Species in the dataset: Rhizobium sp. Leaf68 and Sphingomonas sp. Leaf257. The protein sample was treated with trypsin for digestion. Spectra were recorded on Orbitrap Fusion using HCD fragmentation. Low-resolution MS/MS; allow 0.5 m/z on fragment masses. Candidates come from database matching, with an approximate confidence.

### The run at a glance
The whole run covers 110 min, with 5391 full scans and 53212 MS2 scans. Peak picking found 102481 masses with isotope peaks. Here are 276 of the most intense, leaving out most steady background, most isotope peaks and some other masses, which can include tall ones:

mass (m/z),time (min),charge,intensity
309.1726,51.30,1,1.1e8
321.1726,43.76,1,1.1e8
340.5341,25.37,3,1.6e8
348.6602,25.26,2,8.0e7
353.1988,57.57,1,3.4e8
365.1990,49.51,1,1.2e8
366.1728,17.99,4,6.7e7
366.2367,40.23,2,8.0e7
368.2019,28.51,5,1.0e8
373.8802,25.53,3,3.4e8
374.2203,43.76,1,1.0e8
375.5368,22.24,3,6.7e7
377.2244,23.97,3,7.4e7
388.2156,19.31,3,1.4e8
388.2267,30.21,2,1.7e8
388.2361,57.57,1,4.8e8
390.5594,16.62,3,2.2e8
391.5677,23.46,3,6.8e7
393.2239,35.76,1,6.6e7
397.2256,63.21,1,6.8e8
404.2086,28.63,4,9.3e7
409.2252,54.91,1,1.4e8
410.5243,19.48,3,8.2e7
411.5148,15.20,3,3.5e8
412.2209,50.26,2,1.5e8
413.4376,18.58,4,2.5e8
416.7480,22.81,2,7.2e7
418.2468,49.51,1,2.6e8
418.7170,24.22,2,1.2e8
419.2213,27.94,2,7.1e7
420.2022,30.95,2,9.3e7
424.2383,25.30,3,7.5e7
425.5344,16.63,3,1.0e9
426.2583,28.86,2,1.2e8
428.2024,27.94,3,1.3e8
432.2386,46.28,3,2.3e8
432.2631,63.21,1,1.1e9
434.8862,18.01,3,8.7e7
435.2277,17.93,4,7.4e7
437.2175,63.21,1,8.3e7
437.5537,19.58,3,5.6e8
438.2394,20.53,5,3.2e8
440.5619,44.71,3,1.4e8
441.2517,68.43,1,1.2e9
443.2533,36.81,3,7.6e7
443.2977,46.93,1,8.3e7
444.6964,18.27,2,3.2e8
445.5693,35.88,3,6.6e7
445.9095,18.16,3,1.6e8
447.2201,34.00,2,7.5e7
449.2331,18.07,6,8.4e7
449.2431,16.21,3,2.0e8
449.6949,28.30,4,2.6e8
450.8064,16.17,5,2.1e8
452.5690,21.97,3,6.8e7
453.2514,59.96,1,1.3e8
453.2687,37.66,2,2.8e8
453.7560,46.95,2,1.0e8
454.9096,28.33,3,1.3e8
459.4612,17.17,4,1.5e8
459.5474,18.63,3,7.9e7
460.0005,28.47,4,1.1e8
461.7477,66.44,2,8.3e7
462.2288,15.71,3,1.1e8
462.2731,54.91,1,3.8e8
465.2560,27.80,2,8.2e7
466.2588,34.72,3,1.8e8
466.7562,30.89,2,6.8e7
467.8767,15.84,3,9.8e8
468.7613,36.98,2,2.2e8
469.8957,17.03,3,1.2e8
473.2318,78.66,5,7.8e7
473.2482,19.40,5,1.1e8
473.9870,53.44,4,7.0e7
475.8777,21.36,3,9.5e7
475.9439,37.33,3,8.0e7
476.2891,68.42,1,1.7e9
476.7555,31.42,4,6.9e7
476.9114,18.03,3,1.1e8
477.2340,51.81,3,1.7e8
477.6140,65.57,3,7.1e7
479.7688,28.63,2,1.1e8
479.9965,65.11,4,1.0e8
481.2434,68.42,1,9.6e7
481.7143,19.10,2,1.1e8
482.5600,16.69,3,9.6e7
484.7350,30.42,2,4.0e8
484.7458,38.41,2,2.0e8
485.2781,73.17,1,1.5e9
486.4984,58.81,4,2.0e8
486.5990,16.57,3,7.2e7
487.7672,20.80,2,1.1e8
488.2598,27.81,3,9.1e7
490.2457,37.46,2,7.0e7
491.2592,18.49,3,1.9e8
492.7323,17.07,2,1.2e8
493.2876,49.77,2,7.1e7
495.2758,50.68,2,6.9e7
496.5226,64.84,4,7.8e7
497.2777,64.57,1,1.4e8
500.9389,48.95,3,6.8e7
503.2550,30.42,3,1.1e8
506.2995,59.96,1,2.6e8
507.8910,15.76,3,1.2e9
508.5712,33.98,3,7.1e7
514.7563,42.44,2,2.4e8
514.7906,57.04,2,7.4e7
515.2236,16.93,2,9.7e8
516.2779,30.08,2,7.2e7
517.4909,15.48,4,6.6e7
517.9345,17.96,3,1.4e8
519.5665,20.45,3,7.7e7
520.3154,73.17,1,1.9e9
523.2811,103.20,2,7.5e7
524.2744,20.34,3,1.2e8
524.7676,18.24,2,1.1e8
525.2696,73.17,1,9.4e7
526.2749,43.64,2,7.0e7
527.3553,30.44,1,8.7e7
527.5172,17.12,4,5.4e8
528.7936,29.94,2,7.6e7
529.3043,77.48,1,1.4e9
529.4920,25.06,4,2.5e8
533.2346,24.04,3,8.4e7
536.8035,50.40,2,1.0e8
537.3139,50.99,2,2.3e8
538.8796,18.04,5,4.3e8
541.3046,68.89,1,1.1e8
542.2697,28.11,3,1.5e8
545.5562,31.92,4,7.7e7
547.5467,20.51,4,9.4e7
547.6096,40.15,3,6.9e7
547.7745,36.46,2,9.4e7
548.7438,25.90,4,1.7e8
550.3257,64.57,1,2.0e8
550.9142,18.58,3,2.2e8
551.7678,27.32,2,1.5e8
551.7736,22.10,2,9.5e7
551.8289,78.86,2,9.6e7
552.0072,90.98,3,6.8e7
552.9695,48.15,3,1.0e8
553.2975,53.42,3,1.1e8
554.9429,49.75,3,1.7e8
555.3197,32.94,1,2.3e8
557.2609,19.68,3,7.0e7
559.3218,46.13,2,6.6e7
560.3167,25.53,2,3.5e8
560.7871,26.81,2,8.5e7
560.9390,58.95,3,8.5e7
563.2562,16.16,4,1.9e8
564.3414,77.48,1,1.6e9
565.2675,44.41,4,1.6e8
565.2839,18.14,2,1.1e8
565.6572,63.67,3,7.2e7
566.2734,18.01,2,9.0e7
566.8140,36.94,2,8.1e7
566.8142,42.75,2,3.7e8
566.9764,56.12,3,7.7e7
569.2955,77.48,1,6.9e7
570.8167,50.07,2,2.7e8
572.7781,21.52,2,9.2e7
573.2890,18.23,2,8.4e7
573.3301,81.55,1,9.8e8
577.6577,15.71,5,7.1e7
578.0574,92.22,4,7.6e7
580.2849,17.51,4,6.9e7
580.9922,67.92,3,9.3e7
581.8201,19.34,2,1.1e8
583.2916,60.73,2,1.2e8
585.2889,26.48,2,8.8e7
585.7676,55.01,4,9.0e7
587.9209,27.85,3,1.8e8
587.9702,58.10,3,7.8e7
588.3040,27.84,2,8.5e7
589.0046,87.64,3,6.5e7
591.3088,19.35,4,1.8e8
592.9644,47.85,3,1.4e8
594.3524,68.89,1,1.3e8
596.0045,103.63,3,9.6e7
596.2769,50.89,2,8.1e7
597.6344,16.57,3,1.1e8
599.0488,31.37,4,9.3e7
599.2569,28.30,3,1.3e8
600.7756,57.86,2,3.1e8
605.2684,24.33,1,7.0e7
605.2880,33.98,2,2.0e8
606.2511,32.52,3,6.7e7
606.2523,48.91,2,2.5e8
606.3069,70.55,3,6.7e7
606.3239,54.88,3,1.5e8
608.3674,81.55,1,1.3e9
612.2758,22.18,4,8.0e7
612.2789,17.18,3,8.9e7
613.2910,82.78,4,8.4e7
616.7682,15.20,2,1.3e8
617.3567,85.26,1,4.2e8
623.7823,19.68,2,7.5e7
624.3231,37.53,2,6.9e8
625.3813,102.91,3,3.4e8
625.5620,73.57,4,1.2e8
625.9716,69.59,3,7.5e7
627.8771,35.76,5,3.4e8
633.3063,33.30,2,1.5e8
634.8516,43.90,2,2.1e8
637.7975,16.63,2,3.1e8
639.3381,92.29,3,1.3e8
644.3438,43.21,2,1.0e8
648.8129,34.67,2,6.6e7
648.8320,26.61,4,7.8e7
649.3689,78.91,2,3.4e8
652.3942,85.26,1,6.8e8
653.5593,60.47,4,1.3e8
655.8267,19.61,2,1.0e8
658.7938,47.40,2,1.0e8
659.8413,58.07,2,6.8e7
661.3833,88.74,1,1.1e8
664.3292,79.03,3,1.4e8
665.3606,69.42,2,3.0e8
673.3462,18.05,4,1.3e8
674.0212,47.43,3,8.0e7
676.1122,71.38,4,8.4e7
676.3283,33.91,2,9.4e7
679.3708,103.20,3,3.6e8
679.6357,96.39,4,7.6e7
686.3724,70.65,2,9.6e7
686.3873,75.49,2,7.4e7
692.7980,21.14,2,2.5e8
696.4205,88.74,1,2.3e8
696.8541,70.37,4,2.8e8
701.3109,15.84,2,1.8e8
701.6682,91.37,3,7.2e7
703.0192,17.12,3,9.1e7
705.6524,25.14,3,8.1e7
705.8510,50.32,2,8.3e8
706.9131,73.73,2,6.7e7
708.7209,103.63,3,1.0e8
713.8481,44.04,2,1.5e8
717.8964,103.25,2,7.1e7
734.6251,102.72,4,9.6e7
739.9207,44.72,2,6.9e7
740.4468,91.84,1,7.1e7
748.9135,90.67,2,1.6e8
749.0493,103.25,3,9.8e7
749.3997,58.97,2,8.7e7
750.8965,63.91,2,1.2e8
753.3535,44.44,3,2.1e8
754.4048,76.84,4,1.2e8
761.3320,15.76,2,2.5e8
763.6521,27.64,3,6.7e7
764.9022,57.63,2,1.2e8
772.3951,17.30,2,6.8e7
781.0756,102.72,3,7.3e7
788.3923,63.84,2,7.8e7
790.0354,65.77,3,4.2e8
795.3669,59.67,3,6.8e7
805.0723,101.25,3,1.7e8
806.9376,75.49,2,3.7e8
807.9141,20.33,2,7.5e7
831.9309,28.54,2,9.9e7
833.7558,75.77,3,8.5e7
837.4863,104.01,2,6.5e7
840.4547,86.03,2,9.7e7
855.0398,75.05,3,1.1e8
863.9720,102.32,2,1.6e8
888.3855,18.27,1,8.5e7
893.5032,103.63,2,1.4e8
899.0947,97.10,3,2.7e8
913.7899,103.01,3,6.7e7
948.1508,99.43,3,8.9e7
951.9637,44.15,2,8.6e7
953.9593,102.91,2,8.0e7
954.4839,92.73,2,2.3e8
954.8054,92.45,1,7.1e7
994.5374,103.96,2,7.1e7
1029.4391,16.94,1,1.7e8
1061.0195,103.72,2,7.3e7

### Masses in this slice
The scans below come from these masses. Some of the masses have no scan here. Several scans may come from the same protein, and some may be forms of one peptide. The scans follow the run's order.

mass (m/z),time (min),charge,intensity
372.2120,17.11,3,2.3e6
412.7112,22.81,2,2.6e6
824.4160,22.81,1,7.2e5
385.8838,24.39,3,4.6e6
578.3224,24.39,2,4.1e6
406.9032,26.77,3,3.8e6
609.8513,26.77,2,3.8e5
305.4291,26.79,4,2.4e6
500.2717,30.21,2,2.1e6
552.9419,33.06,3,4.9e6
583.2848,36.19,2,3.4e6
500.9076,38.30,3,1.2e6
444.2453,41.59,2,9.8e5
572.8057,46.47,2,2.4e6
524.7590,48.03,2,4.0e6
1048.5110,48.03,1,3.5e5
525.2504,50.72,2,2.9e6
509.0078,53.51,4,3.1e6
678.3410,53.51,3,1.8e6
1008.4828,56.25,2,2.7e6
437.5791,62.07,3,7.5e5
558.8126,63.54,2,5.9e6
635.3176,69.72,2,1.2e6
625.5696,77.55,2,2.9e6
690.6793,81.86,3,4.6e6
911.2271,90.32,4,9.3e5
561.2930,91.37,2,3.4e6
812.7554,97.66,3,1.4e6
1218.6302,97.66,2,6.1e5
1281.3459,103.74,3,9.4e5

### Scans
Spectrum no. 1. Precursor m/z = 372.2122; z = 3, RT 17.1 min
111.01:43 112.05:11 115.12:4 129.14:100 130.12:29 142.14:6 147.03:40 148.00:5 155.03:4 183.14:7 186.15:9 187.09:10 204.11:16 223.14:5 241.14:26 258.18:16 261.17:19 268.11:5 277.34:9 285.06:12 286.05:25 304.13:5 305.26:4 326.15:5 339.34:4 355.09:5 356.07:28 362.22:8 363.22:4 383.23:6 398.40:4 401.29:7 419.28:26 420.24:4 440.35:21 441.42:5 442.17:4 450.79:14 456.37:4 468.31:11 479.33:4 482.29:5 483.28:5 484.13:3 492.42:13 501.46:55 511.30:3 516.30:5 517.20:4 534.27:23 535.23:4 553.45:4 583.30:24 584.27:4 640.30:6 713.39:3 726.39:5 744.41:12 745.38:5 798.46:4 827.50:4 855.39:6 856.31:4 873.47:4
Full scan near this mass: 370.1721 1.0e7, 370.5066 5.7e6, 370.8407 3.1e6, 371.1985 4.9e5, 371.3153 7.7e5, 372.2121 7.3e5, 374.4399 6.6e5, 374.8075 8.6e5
Interpretation: ITRPIN(deam)GTGGK (very high)
From: TonB-dependent receptor (N4G62_09630, A0ABU5LQV5, Sphingomonas sanguinis)
Annotation: 147.03 [y1], 204.11 [y2], 261.17 [y3], 362.22 [y4], 419.28 [y5], 534.27 [y6], 744.41 [y8], 450.79 [y9^2], 501.46 [y10^2], 468.31 [b4], 456.37 [b9^2], 129.14 [y1-18], 516.30 [y6-18], 726.39 [y8-18], 492.42 [y10-18^2], 440.35 [a4], 186.15 [y2-18 or b3^2], 187.09 [y2-17 or a2], 420.24 [y5+i], 535.23 [y6+i], 745.38 [y8+i]

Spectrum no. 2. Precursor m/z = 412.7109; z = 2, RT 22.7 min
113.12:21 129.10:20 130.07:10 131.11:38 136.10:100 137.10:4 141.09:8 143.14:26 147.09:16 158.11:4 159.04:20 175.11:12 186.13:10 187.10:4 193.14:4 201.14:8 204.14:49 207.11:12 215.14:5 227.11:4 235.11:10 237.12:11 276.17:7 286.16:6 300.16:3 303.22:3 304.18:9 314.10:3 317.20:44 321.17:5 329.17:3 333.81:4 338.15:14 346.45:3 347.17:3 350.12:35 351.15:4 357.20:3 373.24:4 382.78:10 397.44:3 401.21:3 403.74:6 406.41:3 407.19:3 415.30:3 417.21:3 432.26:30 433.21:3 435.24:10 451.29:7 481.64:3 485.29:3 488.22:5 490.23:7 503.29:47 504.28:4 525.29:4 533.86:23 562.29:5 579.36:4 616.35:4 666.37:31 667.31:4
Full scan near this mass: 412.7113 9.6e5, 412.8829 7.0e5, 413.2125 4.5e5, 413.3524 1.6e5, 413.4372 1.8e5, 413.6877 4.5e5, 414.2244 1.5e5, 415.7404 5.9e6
Interpretation: GTYADIGK (very high)
From: TonB-dependent receptor (N4G62_09630, A0ABU5LQV5, Sphingomonas sanguinis)
Annotation: 147.09 [y1], 204.14 [y2], 317.20 [y3], 432.26 [y4], 503.29 [y5], 666.37 [y6], 159.04 [b2], 129.10 [y1-18], 186.13 [y2-18], 300.16 [y3-17], 485.29 [y5-18], 141.09 [b2-18], 304.18 [b3-18], 490.23 [b5-18], 131.11 [a2], 136.10 [imm. Y], 433.21 [y4+i], 504.28 [y5+i], 667.31 [y6+i]

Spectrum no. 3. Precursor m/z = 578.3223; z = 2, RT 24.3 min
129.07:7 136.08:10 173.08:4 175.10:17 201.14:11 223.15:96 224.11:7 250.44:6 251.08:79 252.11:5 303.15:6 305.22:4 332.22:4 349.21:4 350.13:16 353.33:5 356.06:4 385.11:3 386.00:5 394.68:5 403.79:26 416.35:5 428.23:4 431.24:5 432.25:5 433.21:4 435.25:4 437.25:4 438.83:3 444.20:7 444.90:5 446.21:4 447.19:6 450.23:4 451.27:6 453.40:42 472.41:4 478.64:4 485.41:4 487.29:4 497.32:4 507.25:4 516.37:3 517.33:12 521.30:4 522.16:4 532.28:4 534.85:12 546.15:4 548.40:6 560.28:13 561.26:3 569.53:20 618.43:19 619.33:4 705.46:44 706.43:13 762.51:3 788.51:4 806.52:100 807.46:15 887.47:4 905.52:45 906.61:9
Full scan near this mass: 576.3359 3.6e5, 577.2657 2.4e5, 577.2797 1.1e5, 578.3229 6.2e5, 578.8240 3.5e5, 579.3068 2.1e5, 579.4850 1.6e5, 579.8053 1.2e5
Interpretation: SYVTSTTLKR (very high)
From: TonB-dependent receptor (N4G62_09630, A0ABU5LQV5, Sphingomonas sanguinis)
Annotation: 175.10 [y1], 303.15 [y2], 416.35 [y3], 517.33 [y4], 618.43 [y5], 705.46 [y6], 806.52 [y7], 403.79 [y7^2], 905.52 [y8], 453.40 [y8^2], 534.85 [y9^2], 251.08 [b2], 350.13 [b3], 451.27 [b4], 788.51 [y7-18], 887.47 [y8-18], 332.22 [b3-18], 223.15 [a2], 569.53 [precursor-18^2], 136.08 [imm. Y], 619.33 [y5+i], 706.43 [y6+i], 807.46 [y7+i], 906.61 [y8+i]

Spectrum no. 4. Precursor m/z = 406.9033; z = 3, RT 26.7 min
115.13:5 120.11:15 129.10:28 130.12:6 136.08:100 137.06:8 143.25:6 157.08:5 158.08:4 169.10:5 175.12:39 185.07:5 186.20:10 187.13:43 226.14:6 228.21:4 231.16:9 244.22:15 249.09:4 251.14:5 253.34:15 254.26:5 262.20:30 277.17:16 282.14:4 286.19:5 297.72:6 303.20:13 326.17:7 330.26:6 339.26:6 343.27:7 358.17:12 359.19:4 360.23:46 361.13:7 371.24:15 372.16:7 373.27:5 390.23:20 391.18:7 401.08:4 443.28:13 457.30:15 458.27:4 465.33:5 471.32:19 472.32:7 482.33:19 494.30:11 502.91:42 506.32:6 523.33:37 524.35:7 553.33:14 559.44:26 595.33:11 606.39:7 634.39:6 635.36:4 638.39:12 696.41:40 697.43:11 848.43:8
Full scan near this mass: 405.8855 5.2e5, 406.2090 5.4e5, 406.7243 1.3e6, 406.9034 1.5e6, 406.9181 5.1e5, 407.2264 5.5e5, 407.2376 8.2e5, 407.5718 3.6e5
Interpretation: TIRPLDYGKR (very high)
From: TonB-dependent receptor (N4G62_09630, A0ABU5LQV5, Sphingomonas sanguinis)
Annotation: 175.12 [y1], 303.20 [y2], 360.23 [y3], 523.33 [y4], 262.20 [y4^2], 638.39 [y5], 848.43 [y7], 502.91 [y8^2], 559.44 [y9^2], 371.24 [b3], 186.20 [b3^2], 696.41 [b6], 157.08 [y1-18], 286.19 [y2-17], 506.32 [y4-17], 187.13 [a2], 136.08 [imm. Y], 361.13 [y3+i], 524.35 [y4+i], 697.43 [b6+i]

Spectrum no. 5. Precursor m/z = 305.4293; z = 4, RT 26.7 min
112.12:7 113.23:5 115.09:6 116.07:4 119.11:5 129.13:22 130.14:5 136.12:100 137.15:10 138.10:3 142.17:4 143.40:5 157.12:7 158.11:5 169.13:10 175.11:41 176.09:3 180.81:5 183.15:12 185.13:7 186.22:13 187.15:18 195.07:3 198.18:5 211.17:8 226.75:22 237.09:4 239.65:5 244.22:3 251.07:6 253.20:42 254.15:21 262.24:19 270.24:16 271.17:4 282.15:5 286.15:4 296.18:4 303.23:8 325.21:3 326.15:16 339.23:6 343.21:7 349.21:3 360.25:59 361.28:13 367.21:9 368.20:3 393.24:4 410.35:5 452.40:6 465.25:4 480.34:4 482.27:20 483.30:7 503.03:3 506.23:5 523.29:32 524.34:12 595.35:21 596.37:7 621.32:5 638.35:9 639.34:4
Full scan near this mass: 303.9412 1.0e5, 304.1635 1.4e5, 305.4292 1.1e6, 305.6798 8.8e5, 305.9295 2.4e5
Same neutral mass as scan 4, in a different charge state and at about the same time. Shared peaks include that scan's b3^2, y1, y2, y3, y4, y4^2 and y5.
Interpretation: TIRPLDYGKR (very high)
From: TonB-dependent receptor (N4G62_09630, A0ABU5LQV5, Sphingomonas sanguinis)
Annotation: 175.11 [y1], 303.23 [y2], 360.25 [y3], 523.29 [y4], 262.24 [y4^2], 638.35 [y5], 186.22 [b3^2], 157.12 [y1-18], 187.15 [a2], 367.21 [y6-18^2 or y9-18^3], 136.12 [imm. Y], 361.28 [y3+i], 524.34 [y4+i], 639.34 [y5+i]

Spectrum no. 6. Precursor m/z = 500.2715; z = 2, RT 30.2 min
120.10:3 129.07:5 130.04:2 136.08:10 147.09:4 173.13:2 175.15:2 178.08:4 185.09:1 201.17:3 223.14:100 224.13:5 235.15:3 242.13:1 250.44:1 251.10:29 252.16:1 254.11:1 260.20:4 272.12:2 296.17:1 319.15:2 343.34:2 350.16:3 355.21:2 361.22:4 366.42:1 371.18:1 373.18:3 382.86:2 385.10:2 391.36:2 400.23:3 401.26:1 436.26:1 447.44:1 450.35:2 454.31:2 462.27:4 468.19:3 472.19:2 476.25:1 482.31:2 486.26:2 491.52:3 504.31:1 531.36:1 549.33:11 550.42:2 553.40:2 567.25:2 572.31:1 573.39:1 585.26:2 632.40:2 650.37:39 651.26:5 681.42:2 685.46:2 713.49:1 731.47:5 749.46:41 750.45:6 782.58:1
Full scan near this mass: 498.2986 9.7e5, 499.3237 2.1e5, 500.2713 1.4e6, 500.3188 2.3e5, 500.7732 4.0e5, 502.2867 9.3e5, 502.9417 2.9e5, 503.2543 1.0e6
Compared with scan 3, this peptide measures about 156.10 Da lighter. The peaks in common include that scan's b2 and b3. Moved by the same mass: scan 3's y2 to 147.09 (y1 here), y3 to 260.20 (y2 here), y4 to 361.22 (y3 here), y5 to 462.27 (y4 here), y6 to 549.33 (y5 here).
Interpretation: SYVTSTTLK (very high)
From: TonB-dependent receptor (N4G62_09630, A0ABU5LQV5, Sphingomonas sanguinis)
Annotation: 147.09 [y1], 260.20 [y2], 361.22 [y3], 462.27 [y4], 549.33 [y5], 650.37 [y6], 749.46 [y7], 251.10 [b2], 350.16 [b3], 129.07 [y1-18], 632.40 [y6-18], 731.47 [y7-18], 223.14 [a2], 136.08 [imm. Y], 550.42 [y5+i], 651.26 [y6+i], 750.45 [y7+i]

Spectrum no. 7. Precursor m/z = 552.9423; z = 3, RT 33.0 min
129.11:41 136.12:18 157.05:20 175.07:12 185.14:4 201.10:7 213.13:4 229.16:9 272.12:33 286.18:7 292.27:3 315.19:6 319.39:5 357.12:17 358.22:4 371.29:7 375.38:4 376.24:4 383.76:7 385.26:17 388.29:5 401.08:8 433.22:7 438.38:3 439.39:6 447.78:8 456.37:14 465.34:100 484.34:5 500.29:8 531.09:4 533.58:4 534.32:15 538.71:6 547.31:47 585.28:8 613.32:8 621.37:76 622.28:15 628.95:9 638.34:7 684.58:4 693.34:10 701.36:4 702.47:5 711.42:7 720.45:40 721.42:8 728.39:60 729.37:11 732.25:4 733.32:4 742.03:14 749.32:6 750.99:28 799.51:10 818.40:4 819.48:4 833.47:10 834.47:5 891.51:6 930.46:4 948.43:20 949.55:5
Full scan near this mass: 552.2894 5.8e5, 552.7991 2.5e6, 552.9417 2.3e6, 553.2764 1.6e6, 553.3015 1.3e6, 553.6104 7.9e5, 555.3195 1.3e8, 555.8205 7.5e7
Interpretation: RDEVIDYQSYGRR (very high)
From: TonB-dependent receptor (N4G62_09630, A0ABU5LQV5, Sphingomonas sanguinis)
Annotation: 175.07 [y1], 388.29 [y3], 638.34 [y5], 383.76 [y6^2], 465.34 [y7^2], 628.95 [y10^2], 693.34 [y11^2], 750.99 [y12^2], 272.12 [b2], 401.08 [b3], 500.29 [b4], 613.32 [b5], 728.39 [b6], 891.51 [b7], 157.05 [y1-18], 534.32 [y4-17], 621.37 [y5-17], 456.37 [y7-18^2], 129.11 [a1], 742.03 [b12^2 or y12-18^2], 547.31 [precursor-18^3], 136.12 [imm. Y], 622.28 [y5-17+i], 729.37 [b6+i]

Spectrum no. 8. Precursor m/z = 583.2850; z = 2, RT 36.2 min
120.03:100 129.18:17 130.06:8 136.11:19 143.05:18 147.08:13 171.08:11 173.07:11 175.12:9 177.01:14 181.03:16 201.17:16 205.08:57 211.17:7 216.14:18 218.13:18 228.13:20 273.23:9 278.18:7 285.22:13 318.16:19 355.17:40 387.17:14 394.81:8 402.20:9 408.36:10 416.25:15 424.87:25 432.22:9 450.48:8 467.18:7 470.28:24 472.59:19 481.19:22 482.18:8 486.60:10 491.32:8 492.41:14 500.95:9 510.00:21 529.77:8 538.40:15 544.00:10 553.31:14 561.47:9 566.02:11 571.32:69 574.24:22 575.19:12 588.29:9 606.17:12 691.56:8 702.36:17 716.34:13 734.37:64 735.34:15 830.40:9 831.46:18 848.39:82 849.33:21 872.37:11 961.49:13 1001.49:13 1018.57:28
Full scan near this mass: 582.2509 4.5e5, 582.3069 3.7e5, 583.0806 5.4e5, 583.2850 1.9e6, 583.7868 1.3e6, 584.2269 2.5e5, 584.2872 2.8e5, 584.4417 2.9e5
Interpretation: FGLNYTDHAK (very high)
From: TonB-dependent receptor (N4G62_09630, A0ABU5LQV5, Sphingomonas sanguinis)
Annotation: 147.08 [y1], 218.13 [y2], 355.17 [y3], 470.28 [y4], 571.32 [y5], 734.37 [y6], 848.39 [y7], 424.87 [y7^2], 961.49 [y8], 1018.57 [y9], 510.00 [y9^2], 205.08 [b2], 318.16 [b3], 432.22 [b4], 129.18 [y1-18], 201.17 [y2-17], 553.31 [y5-18], 716.34 [y6-18], 830.40 [y7-18], 177.01 [a2], 1001.49 [b9-18 or y9-17], 574.24 [precursor-18^2], 136.11 [imm. Y], 735.34 [y6+i], 849.33 [y7+i]

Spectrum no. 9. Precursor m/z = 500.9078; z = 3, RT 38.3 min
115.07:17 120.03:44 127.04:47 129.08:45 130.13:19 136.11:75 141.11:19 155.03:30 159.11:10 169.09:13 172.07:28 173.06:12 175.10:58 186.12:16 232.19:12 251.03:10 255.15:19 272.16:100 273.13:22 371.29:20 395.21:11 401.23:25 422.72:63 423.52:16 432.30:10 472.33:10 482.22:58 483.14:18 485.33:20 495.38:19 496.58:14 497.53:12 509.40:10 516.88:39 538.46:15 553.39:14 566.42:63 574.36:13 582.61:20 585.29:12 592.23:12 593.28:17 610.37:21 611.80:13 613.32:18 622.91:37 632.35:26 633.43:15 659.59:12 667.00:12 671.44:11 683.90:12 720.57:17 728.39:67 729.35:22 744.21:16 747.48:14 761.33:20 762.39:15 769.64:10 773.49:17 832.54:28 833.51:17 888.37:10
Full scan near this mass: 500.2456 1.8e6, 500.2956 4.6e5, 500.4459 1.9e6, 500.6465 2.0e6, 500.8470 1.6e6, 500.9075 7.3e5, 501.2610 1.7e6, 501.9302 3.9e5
Relative to scan 7, this peptide measures about 156.10 Da lighter. Shared peaks include that scan's b2, b3, b5, b6 and y1. Moved by the same mass: that scan's y3 to 232.19 (y2 here), y5 to 482.22 (y4 here).
Interpretation: RDEVIDYQSYGR (very high)
From: TonB-dependent receptor (N4G62_09630, A0ABU5LQV5, Sphingomonas sanguinis)
Annotation: 175.10 [y1], 232.19 [y2], 395.21 [y3], 482.22 [y4], 610.37 [y5], 773.49 [y6], 888.37 [y7], 272.16 [b2], 401.23 [b3], 613.32 [b5], 728.39 [b6], 593.28 [y5-17], 255.15 [b2-17], 129.08 [a1], 136.11 [imm. Y], 483.14 [y4+i], 729.35 [b6+i]

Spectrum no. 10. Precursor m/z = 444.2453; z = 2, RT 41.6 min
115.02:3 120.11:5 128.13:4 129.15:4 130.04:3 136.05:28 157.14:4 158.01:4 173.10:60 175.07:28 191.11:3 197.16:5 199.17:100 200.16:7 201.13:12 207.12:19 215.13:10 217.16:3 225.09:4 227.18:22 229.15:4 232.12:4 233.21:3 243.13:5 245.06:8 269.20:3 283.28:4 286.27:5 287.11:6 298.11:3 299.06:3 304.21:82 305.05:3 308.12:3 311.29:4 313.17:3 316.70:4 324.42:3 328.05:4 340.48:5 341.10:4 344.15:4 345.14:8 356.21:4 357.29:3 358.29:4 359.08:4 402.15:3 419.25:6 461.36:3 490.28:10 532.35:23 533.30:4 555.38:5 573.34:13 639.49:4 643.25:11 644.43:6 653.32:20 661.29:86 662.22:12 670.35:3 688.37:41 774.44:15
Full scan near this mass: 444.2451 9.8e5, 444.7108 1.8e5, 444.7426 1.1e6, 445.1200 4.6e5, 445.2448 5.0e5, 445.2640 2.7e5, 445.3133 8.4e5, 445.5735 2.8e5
Interpretation: LIELDER (very high)
From: Ribosomal RNA large subunit methyltransferase E (rlmE, A0A7Y7QUW6, Sphingomonas sanguinis)
Annotation: 175.07 [y1], 304.21 [y2], 419.25 [y3], 532.35 [y4], 661.29 [y5], 774.44 [y6], 227.18 [b2], 356.21 [b3], 157.14 [y1-18], 286.27 [y2-18], 643.25 [y5-18], 199.17 [a2], 533.30 [y4+i], 644.43 [y5-18+i], 662.22 [y5+i]

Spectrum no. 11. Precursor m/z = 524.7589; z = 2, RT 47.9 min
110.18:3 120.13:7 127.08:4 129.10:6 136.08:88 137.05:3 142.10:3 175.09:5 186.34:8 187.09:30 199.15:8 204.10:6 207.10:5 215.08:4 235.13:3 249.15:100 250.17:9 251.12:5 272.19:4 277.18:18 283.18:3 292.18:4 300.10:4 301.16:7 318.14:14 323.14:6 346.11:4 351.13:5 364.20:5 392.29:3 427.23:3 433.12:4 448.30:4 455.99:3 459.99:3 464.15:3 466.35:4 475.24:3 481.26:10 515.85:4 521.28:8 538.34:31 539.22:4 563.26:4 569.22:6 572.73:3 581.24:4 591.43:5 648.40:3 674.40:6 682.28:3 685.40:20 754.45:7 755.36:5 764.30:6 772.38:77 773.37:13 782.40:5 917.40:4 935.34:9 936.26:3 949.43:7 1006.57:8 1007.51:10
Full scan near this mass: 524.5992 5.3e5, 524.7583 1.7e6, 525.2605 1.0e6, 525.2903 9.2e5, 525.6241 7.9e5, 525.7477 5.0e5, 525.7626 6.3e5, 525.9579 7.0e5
Interpretation: LYSFGYNGK (very high)
From: TonB-dependent receptor (N4G62_09630, A0ABU5LQV5, Sphingomonas sanguinis)
Annotation: 204.10 [y2], 318.14 [y3], 481.26 [y4], 538.34 [y5], 685.40 [y6], 772.38 [y7], 935.34 [y8], 277.18 [b2], 364.20 [b3], 129.10 [y1-18], 187.09 [y2-17], 301.16 [y3-17], 521.28 [y5-17], 754.45 [y7-18], 917.40 [y8-18], 346.11 [b3-18], 249.15 [a2], 120.13 [imm. F], 136.08 [imm. Y], 539.22 [y5+i], 773.37 [y7+i], 936.26 [y8+i]

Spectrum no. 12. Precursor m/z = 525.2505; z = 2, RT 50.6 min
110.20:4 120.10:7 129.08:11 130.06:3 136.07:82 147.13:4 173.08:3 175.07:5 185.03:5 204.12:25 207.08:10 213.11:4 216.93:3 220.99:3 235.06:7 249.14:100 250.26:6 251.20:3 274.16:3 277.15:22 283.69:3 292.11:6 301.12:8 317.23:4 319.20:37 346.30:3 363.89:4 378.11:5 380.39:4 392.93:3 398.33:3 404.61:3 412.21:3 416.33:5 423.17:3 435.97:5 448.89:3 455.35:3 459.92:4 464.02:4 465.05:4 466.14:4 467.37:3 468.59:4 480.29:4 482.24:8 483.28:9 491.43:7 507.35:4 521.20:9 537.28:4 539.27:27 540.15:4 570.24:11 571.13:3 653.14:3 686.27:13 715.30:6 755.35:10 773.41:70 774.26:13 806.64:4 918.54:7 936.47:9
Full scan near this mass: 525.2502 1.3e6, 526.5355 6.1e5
Interpretation: LYSFGYN(deam)GK (very high)
From: TonB-dependent receptor (N4G62_09630, A0ABU5LQV5, Sphingomonas sanguinis)
Annotation: 147.13 [y1], 204.12 [y2], 319.20 [y3], 482.24 [y4], 539.27 [y5], 686.27 [y6], 773.41 [y7], 936.47 [y8], 277.15 [b2], 129.08 [y1-18], 301.12 [y3-18], 755.35 [y7-18], 346.30 [b3-18], 249.14 [a2], 483.28 [a4], 120.10 [imm. F], 136.07 [imm. Y], 540.15 [y5+i], 774.26 [y7+i]

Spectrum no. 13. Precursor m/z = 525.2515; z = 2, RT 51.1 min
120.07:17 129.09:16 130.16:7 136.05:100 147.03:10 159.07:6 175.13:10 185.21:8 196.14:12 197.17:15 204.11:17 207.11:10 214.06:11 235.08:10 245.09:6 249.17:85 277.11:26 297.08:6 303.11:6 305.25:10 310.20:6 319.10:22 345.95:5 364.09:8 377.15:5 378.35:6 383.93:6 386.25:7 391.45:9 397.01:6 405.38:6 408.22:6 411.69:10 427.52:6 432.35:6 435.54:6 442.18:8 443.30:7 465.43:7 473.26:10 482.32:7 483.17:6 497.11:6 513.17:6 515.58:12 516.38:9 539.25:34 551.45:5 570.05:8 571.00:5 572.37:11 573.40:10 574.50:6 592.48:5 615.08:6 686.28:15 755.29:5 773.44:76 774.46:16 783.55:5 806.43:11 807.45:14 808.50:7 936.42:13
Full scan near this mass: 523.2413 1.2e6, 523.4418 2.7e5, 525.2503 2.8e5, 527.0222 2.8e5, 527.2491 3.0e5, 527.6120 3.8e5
The same precursor as scan 12 and at about the same time. The peaks in common include that scan's y1, y2, y3, y4, y5, y6, y7 and y8.
Interpretation: LYSFGYN(deam)GK (very high)
From: TonB-dependent receptor (N4G62_09630, A0ABU5LQV5, Sphingomonas sanguinis)
Annotation: 147.03 [y1], 204.11 [y2], 319.10 [y3], 482.32 [y4], 539.25 [y5], 686.28 [y6], 773.44 [y7], 936.42 [y8], 277.11 [b2], 364.09 [b3], 129.09 [y1-18], 755.29 [y7-18], 249.17 [a2], 120.07 [imm. F], 136.05 [imm. Y], 774.46 [y7+i]

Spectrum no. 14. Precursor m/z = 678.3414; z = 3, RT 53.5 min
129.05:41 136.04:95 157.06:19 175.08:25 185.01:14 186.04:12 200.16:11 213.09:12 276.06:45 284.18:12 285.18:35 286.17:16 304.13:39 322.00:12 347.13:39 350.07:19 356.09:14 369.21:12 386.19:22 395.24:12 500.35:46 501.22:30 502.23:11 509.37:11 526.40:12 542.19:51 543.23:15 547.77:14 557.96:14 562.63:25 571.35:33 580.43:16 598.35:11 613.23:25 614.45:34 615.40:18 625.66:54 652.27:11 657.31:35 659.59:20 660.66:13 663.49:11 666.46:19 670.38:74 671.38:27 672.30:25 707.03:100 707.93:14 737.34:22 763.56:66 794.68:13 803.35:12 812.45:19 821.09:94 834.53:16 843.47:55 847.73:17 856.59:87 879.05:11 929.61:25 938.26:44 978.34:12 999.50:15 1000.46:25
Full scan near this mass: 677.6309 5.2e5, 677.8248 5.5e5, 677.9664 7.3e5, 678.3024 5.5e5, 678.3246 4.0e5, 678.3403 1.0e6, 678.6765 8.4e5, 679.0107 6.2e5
Interpretation: GTYADIGKLNAGSKDFGYR (very high)
From: TonB-dependent receptor (N4G62_09630, A0ABU5LQV5, Sphingomonas sanguinis)
Annotation: 175.08 [y1], 395.24 [y3], 542.19 [y4], 657.31 [y5], 1000.46 [y9], 557.96 [y10^2], 614.45 [y11^2], 707.03 [y13^2], 763.56 [y14^2], 821.09 [y15^2], 547.77 [y15^3], 856.59 [y16^2], 571.35 [y16^3], 938.26 [y17^2], 625.66 [y17^3], 659.59 [y18^3], 322.00 [b3], 157.06 [y1-18], 304.13 [b3-18], 136.04 [imm. Y], 543.23 [y4+i]

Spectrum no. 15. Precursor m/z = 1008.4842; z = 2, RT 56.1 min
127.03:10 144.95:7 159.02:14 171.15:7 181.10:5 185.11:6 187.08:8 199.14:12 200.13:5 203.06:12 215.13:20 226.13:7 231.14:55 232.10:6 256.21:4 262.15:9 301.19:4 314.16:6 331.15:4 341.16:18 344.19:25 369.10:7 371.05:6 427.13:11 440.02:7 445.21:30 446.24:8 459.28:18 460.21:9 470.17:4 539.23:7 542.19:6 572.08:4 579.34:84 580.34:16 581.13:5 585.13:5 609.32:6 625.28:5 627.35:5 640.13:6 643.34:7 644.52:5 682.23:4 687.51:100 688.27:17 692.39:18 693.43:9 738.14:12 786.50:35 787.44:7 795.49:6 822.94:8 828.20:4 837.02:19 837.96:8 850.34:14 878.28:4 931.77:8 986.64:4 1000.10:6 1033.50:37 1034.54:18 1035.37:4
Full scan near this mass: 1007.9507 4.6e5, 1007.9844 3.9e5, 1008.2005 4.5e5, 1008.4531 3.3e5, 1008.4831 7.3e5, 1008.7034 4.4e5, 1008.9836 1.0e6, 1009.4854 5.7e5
Interpretation: TEITPTPGGEPEDIPGYSR (very high)
From: TonB-dependent receptor (N4G62_09630, A0ABU5LQV5, Sphingomonas sanguinis)
Annotation: 262.15 [y2], 579.34 [y5], 692.39 [y6], 1033.50 [y9], 687.51 [y13^2], 738.14 [y14^2], 786.50 [y15^2], 837.02 [y16^2], 231.14 [b2], 344.19 [b3], 445.21 [b4], 542.19 [b5], 643.34 [b6], 427.13 [b4-18], 625.28 [b6-18], 203.06 [a2], 446.24 [b4+i], 580.34 [y5+i], 693.43 [y6+i], 1034.54 [y9+i]

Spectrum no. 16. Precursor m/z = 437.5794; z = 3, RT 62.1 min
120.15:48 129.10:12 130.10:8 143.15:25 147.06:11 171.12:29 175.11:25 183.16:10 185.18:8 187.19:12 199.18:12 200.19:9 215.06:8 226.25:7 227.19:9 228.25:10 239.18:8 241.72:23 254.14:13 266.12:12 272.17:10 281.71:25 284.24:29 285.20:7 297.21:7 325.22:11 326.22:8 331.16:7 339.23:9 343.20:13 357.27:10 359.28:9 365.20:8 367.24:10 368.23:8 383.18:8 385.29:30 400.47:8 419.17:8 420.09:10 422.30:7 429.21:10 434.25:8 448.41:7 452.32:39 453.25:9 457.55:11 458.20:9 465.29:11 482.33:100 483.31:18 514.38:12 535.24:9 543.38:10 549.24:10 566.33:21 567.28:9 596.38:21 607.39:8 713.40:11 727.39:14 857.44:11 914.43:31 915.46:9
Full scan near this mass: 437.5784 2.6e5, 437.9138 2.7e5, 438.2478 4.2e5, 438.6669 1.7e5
Interpretation: IGLLGGSFNPAHK (very high)
From: Probable nicotinate-nucleotide adenylyltransferase (nadD, A0ABU5LME3, Sphingomonas sanguinis)
Annotation: 147.06 [y1], 452.32 [y4], 566.33 [y5], 713.40 [y6], 357.27 [y6^2], 857.44 [y8], 429.21 [y8^2], 914.43 [y9], 171.12 [b2], 129.10 [y1-18], 434.25 [y4-18], 727.39 [b8-18], 143.15 [a2], 266.12 [b3-18 or y2-18], 284.24 [y2 or b3], 514.38 [y10^2 or b11^2], 120.15 [imm. F], 453.25 [y4+i], 567.28 [y5+i], 915.46 [y9+i]

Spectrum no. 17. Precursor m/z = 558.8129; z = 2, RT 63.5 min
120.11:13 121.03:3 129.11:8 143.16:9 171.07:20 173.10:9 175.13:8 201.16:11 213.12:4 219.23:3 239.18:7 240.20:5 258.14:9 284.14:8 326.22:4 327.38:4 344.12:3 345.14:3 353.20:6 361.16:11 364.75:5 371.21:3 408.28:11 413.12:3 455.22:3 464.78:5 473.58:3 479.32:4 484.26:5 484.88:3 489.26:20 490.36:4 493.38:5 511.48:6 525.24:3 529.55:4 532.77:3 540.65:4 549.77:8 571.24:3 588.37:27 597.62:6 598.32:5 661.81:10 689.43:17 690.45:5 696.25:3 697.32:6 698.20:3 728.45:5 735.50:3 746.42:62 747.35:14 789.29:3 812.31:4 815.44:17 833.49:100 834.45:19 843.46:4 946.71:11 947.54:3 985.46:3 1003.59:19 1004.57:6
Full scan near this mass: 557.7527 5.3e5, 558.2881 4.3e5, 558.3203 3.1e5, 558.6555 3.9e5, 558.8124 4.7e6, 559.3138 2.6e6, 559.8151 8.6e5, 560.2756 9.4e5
Interpretation: LGLSGTVQWR (very high)
From: TonB-dependent receptor (N4G62_09630, A0ABU5LQV5, Sphingomonas sanguinis)
Annotation: 175.13 [y1], 361.16 [y2], 489.26 [y3], 588.37 [y4], 689.43 [y5], 746.42 [y6], 833.49 [y7], 946.71 [y8], 1003.59 [y9], 171.07 [b2], 284.14 [b3], 371.21 [b4], 344.12 [y2-17], 571.24 [y4-17], 815.44 [y7-18], 408.28 [y7-18^2], 985.46 [y9-18], 353.20 [b4-18], 143.16 [a2], 490.36 [y3+i], 690.45 [y5+i], 747.35 [y6+i], 834.45 [y7+i], 947.54 [y8+i], 1004.57 [y9+i]

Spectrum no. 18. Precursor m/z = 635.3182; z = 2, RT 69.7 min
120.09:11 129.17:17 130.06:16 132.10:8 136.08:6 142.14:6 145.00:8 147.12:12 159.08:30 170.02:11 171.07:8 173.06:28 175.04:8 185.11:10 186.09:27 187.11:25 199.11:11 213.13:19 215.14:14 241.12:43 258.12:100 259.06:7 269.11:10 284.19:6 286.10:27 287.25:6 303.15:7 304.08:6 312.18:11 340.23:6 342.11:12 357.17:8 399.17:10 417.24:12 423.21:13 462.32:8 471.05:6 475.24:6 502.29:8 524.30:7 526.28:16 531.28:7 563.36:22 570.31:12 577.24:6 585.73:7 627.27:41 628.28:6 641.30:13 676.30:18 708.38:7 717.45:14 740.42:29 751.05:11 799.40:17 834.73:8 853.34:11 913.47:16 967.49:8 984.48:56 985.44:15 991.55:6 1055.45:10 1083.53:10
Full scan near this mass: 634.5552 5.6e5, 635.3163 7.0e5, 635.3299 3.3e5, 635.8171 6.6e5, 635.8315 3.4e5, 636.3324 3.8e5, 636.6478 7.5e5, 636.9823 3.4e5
Interpretation: WVANGTAFFEK (very high)
From: TonB-dependent receptor (N4G62_09630, A0ABU5LQV5, Sphingomonas sanguinis)
Annotation: 147.12 [y1], 423.21 [y3], 570.31 [y4], 641.30 [y5], 799.40 [y7], 913.47 [y8], 984.48 [y9], 1083.53 [y10], 286.10 [b2], 357.17 [b3], 129.17 [y1-18], 967.49 [y9-17], 258.12 [a2], 627.27 [precursor-17^2], 120.09 [imm. F], 985.44 [y9+i]

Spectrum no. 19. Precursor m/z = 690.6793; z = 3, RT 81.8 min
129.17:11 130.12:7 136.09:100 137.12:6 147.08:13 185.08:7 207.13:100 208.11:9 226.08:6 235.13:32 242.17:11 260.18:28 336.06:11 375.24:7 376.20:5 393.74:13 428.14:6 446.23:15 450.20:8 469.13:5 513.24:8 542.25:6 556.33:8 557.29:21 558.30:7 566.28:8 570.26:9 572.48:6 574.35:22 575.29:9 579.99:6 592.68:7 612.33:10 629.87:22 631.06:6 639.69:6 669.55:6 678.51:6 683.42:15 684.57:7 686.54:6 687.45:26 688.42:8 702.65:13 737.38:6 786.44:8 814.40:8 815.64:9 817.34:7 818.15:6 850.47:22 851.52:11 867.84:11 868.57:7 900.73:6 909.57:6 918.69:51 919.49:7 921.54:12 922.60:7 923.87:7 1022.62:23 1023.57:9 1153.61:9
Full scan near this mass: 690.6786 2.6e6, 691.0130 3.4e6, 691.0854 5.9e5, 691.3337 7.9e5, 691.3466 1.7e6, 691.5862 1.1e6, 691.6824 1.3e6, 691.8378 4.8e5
Interpretation: AYTTTEHLMTAYLQADLK (very high)
From: TonB-dependent receptor (N4G62_09630, A0ABU5LQV5, Sphingomonas sanguinis)
Annotation: 147.08 [y1], 260.18 [y2], 375.24 [y3], 446.23 [y4], 574.35 [y5], 687.45 [y6], 850.47 [y7], 921.54 [y8], 1022.62 [y9], 1153.61 [y10], 702.65 [y12^2], 817.34 [y14^2], 867.84 [y15^2], 918.69 [y16^2], 235.13 [b2], 336.06 [b3], 129.17 [y1-18], 242.17 [y2-18], 556.33 [y5-18], 557.29 [y5-17], 909.57 [y16-18^2], 786.44 [b7-18], 566.28 [b10-18^2], 683.42 [b12-18^2], 207.13 [a2], 136.09 [imm. Y], 558.30 [y5-17+i], 688.42 [y6+i], 851.52 [y7+i], 922.60 [y8+i], 1023.57 [y9+i]

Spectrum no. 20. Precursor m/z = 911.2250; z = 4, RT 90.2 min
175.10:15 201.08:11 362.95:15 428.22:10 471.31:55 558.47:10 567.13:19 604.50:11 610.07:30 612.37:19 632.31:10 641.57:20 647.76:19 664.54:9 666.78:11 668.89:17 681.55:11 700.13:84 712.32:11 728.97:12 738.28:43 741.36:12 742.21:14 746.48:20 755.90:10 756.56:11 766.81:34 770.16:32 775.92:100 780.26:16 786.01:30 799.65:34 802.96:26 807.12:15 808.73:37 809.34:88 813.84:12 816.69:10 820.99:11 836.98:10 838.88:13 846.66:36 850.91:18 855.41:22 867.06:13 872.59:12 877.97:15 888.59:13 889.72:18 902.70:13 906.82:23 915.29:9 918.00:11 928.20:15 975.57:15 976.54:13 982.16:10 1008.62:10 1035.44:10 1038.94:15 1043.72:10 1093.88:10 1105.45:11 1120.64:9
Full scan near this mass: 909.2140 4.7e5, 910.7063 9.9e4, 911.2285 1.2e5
Interpretation: no peptide assigned

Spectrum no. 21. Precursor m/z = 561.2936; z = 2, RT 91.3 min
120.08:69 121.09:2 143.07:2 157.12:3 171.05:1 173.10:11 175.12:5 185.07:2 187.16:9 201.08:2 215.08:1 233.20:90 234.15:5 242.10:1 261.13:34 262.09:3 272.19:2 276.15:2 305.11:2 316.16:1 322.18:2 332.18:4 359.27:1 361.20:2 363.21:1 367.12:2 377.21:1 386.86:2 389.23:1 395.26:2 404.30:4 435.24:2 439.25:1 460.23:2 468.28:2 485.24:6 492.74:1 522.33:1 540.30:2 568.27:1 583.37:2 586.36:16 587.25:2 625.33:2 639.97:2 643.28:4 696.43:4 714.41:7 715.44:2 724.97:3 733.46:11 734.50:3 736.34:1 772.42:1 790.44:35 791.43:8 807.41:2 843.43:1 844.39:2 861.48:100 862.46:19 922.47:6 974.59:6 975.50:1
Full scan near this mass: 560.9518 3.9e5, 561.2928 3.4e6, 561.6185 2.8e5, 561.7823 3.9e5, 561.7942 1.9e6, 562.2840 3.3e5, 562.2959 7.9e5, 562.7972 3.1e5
Interpretation: FLAGFTYRF (very high)
From: TonB-dependent receptor (N4G62_09630, A0ABU5LQV5, Sphingomonas sanguinis)
Annotation: 322.18 [y2], 485.24 [y3], 586.36 [y4], 733.46 [y5], 790.44 [y6], 861.48 [y7], 974.59 [y8], 261.13 [b2], 332.18 [b3], 389.23 [b4], 305.11 [y2-17], 844.39 [y7-17], 233.20 [a2], 587.25 [y4+i], 734.50 [y5+i], 791.43 [y6+i], 862.46 [y7+i], 975.50 [y8+i]

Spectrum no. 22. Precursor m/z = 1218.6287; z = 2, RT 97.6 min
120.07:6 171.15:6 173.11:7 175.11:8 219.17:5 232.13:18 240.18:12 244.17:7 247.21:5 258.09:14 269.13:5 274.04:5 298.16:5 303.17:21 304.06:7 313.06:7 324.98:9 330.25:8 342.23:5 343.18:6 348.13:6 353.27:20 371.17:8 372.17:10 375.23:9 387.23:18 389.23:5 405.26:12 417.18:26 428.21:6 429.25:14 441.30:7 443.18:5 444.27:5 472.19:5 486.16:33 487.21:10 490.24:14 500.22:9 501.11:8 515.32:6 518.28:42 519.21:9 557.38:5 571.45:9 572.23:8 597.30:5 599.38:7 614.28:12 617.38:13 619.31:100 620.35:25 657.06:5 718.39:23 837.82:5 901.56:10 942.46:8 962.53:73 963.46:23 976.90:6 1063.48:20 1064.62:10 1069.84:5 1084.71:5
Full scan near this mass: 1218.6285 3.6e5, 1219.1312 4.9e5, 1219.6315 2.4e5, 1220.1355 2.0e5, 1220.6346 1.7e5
Interpretation: GLSIFVQGQNLTDTPFVTTNAGR (very high)
From: TonB-dependent receptor (N4G62_09630, A0ABU5LQV5, Sphingomonas sanguinis)
Annotation: 175.11 [y1], 232.13 [y2], 303.17 [y3], 417.18 [y4], 619.31 [y6], 718.39 [y7], 962.53 [y9], 1063.48 [y10], 171.15 [b2], 258.09 [b3], 371.17 [b4], 617.38 [b6], 901.56 [y17-18^2], 240.18 [b3-18], 353.27 [b4-18], 599.38 [b6-18], 343.18 [a4], 490.24 [a5], 500.22 [y5-18 or b5-18], 518.28 [y5 or b5], 120.07 [imm. F], 620.35 [y6+i], 963.46 [y9+i], 1064.62 [y10+i]

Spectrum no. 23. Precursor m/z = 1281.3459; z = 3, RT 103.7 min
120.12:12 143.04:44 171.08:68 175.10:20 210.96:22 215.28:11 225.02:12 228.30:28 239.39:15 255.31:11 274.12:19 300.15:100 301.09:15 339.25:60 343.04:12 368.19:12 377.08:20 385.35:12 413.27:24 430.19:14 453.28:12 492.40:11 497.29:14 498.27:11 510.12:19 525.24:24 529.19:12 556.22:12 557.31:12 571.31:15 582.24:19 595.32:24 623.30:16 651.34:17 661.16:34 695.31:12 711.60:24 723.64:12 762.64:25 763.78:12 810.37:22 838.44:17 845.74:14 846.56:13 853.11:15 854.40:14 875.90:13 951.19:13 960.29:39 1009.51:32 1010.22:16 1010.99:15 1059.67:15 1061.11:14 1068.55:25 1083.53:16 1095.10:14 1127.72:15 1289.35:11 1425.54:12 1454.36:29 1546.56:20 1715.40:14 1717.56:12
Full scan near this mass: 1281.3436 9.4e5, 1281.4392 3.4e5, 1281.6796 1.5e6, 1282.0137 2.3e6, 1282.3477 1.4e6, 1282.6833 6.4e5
Interpretation: GIELPLQWGSGTSLTNAVVNNGLVTSGTFNRVEGVVR (high)
From: TonB-dependent receptor (N4G62_09630, A0ABU5LQV5, Sphingomonas sanguinis)
Annotation: 175.10 [y1], 274.12 [y2], 430.19 [y4], 661.16 [y12^2], 960.29 [y18^2], 1009.51 [y19^2], 1546.56 [y30^2], 1715.40 [y33^2], 171.08 [b2], 300.15 [b3], 413.27 [b4], 510.12 [b5], 623.30 [b6], 951.19 [y18-18^2], 143.04 [a2], 595.32 [a6], 120.12 [imm. F]

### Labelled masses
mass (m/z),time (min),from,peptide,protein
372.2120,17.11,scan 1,ITRPIN(deam)GTGGK,TonB-dependent receptor (A0ABU5LQV5)
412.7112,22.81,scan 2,GTYADIGK,TonB-dependent receptor (A0ABU5LQV5)
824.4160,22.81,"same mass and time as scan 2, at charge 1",GTYADIGK,TonB-dependent receptor (A0ABU5LQV5)
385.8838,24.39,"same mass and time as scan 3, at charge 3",SYVTSTTLKR,TonB-dependent receptor (A0ABU5LQV5)
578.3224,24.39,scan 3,SYVTSTTLKR,TonB-dependent receptor (A0ABU5LQV5)
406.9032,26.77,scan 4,TIRPLDYGKR,TonB-dependent receptor (A0ABU5LQV5)
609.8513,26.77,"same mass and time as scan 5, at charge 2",TIRPLDYGKR,TonB-dependent receptor (A0ABU5LQV5)
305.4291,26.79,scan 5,TIRPLDYGKR,TonB-dependent receptor (A0ABU5LQV5)
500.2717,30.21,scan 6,SYVTSTTLK,TonB-dependent receptor (A0ABU5LQV5)
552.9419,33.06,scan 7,RDEVIDYQSYGRR,TonB-dependent receptor (A0ABU5LQV5)
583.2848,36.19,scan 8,FGLNYTDHAK,TonB-dependent receptor (A0ABU5LQV5)
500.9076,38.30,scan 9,RDEVIDYQSYGR,TonB-dependent receptor (A0ABU5LQV5)
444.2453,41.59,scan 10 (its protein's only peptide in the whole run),LIELDER,rlmE (rests on one peptide)
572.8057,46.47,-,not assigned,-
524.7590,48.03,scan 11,LYSFGYNGK,TonB-dependent receptor (A0ABU5LQV5)
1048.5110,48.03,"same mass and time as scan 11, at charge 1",LYSFGYNGK,TonB-dependent receptor (A0ABU5LQV5)
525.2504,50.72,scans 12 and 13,LYSFGYN(deam)GK,TonB-dependent receptor (A0ABU5LQV5)
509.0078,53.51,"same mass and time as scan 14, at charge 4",GTYADIGKLNAGSKDFGYR,TonB-dependent receptor (A0ABU5LQV5)
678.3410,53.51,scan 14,GTYADIGKLNAGSKDFGYR,TonB-dependent receptor (A0ABU5LQV5)
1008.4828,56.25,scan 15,TEITPTPGGEPEDIPGYSR,TonB-dependent receptor (A0ABU5LQV5)
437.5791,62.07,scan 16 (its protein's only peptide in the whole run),IGLLGGSFNPAHK,nadD (rests on one peptide)
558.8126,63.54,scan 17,LGLSGTVQWR,TonB-dependent receptor (A0ABU5LQV5)
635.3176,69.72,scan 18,WVANGTAFFEK,TonB-dependent receptor (A0ABU5LQV5)
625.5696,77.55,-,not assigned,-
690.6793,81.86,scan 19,AYTTTEHLMTAYLQADLK,TonB-dependent receptor (A0ABU5LQV5)
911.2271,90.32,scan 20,not assigned,-
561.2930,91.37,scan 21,FLAGFTYRF,TonB-dependent receptor (A0ABU5LQV5)
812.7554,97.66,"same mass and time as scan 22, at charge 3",GLSIFVQGQNLTDTPFVTTNAGR,TonB-dependent receptor (A0ABU5LQV5)
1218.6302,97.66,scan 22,GLSIFVQGQNLTDTPFVTTNAGR,TonB-dependent receptor (A0ABU5LQV5)
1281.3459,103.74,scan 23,GIELPLQWGSGTSLTNAVVNNGLVTSGTFNRVEGVVR,TonB-dependent receptor (A0ABU5LQV5)

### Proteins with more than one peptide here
- Scans 1, 2, 3, 4, 5, 6, 7, 8, 9, 11, 12, 13, 14, 15, 17, 18, 19, 21, 22 and 23: 17 peptides of TonB-dependent receptor (N4G62_09630, A0ABU5LQV5, Sphingomonas sanguinis). These scans cover residues 186-195, 203-221, 276-295, 319-355, 365-373, 487-496, 563-580, 744-754, 787-816 and 868-912 of its 912 residues.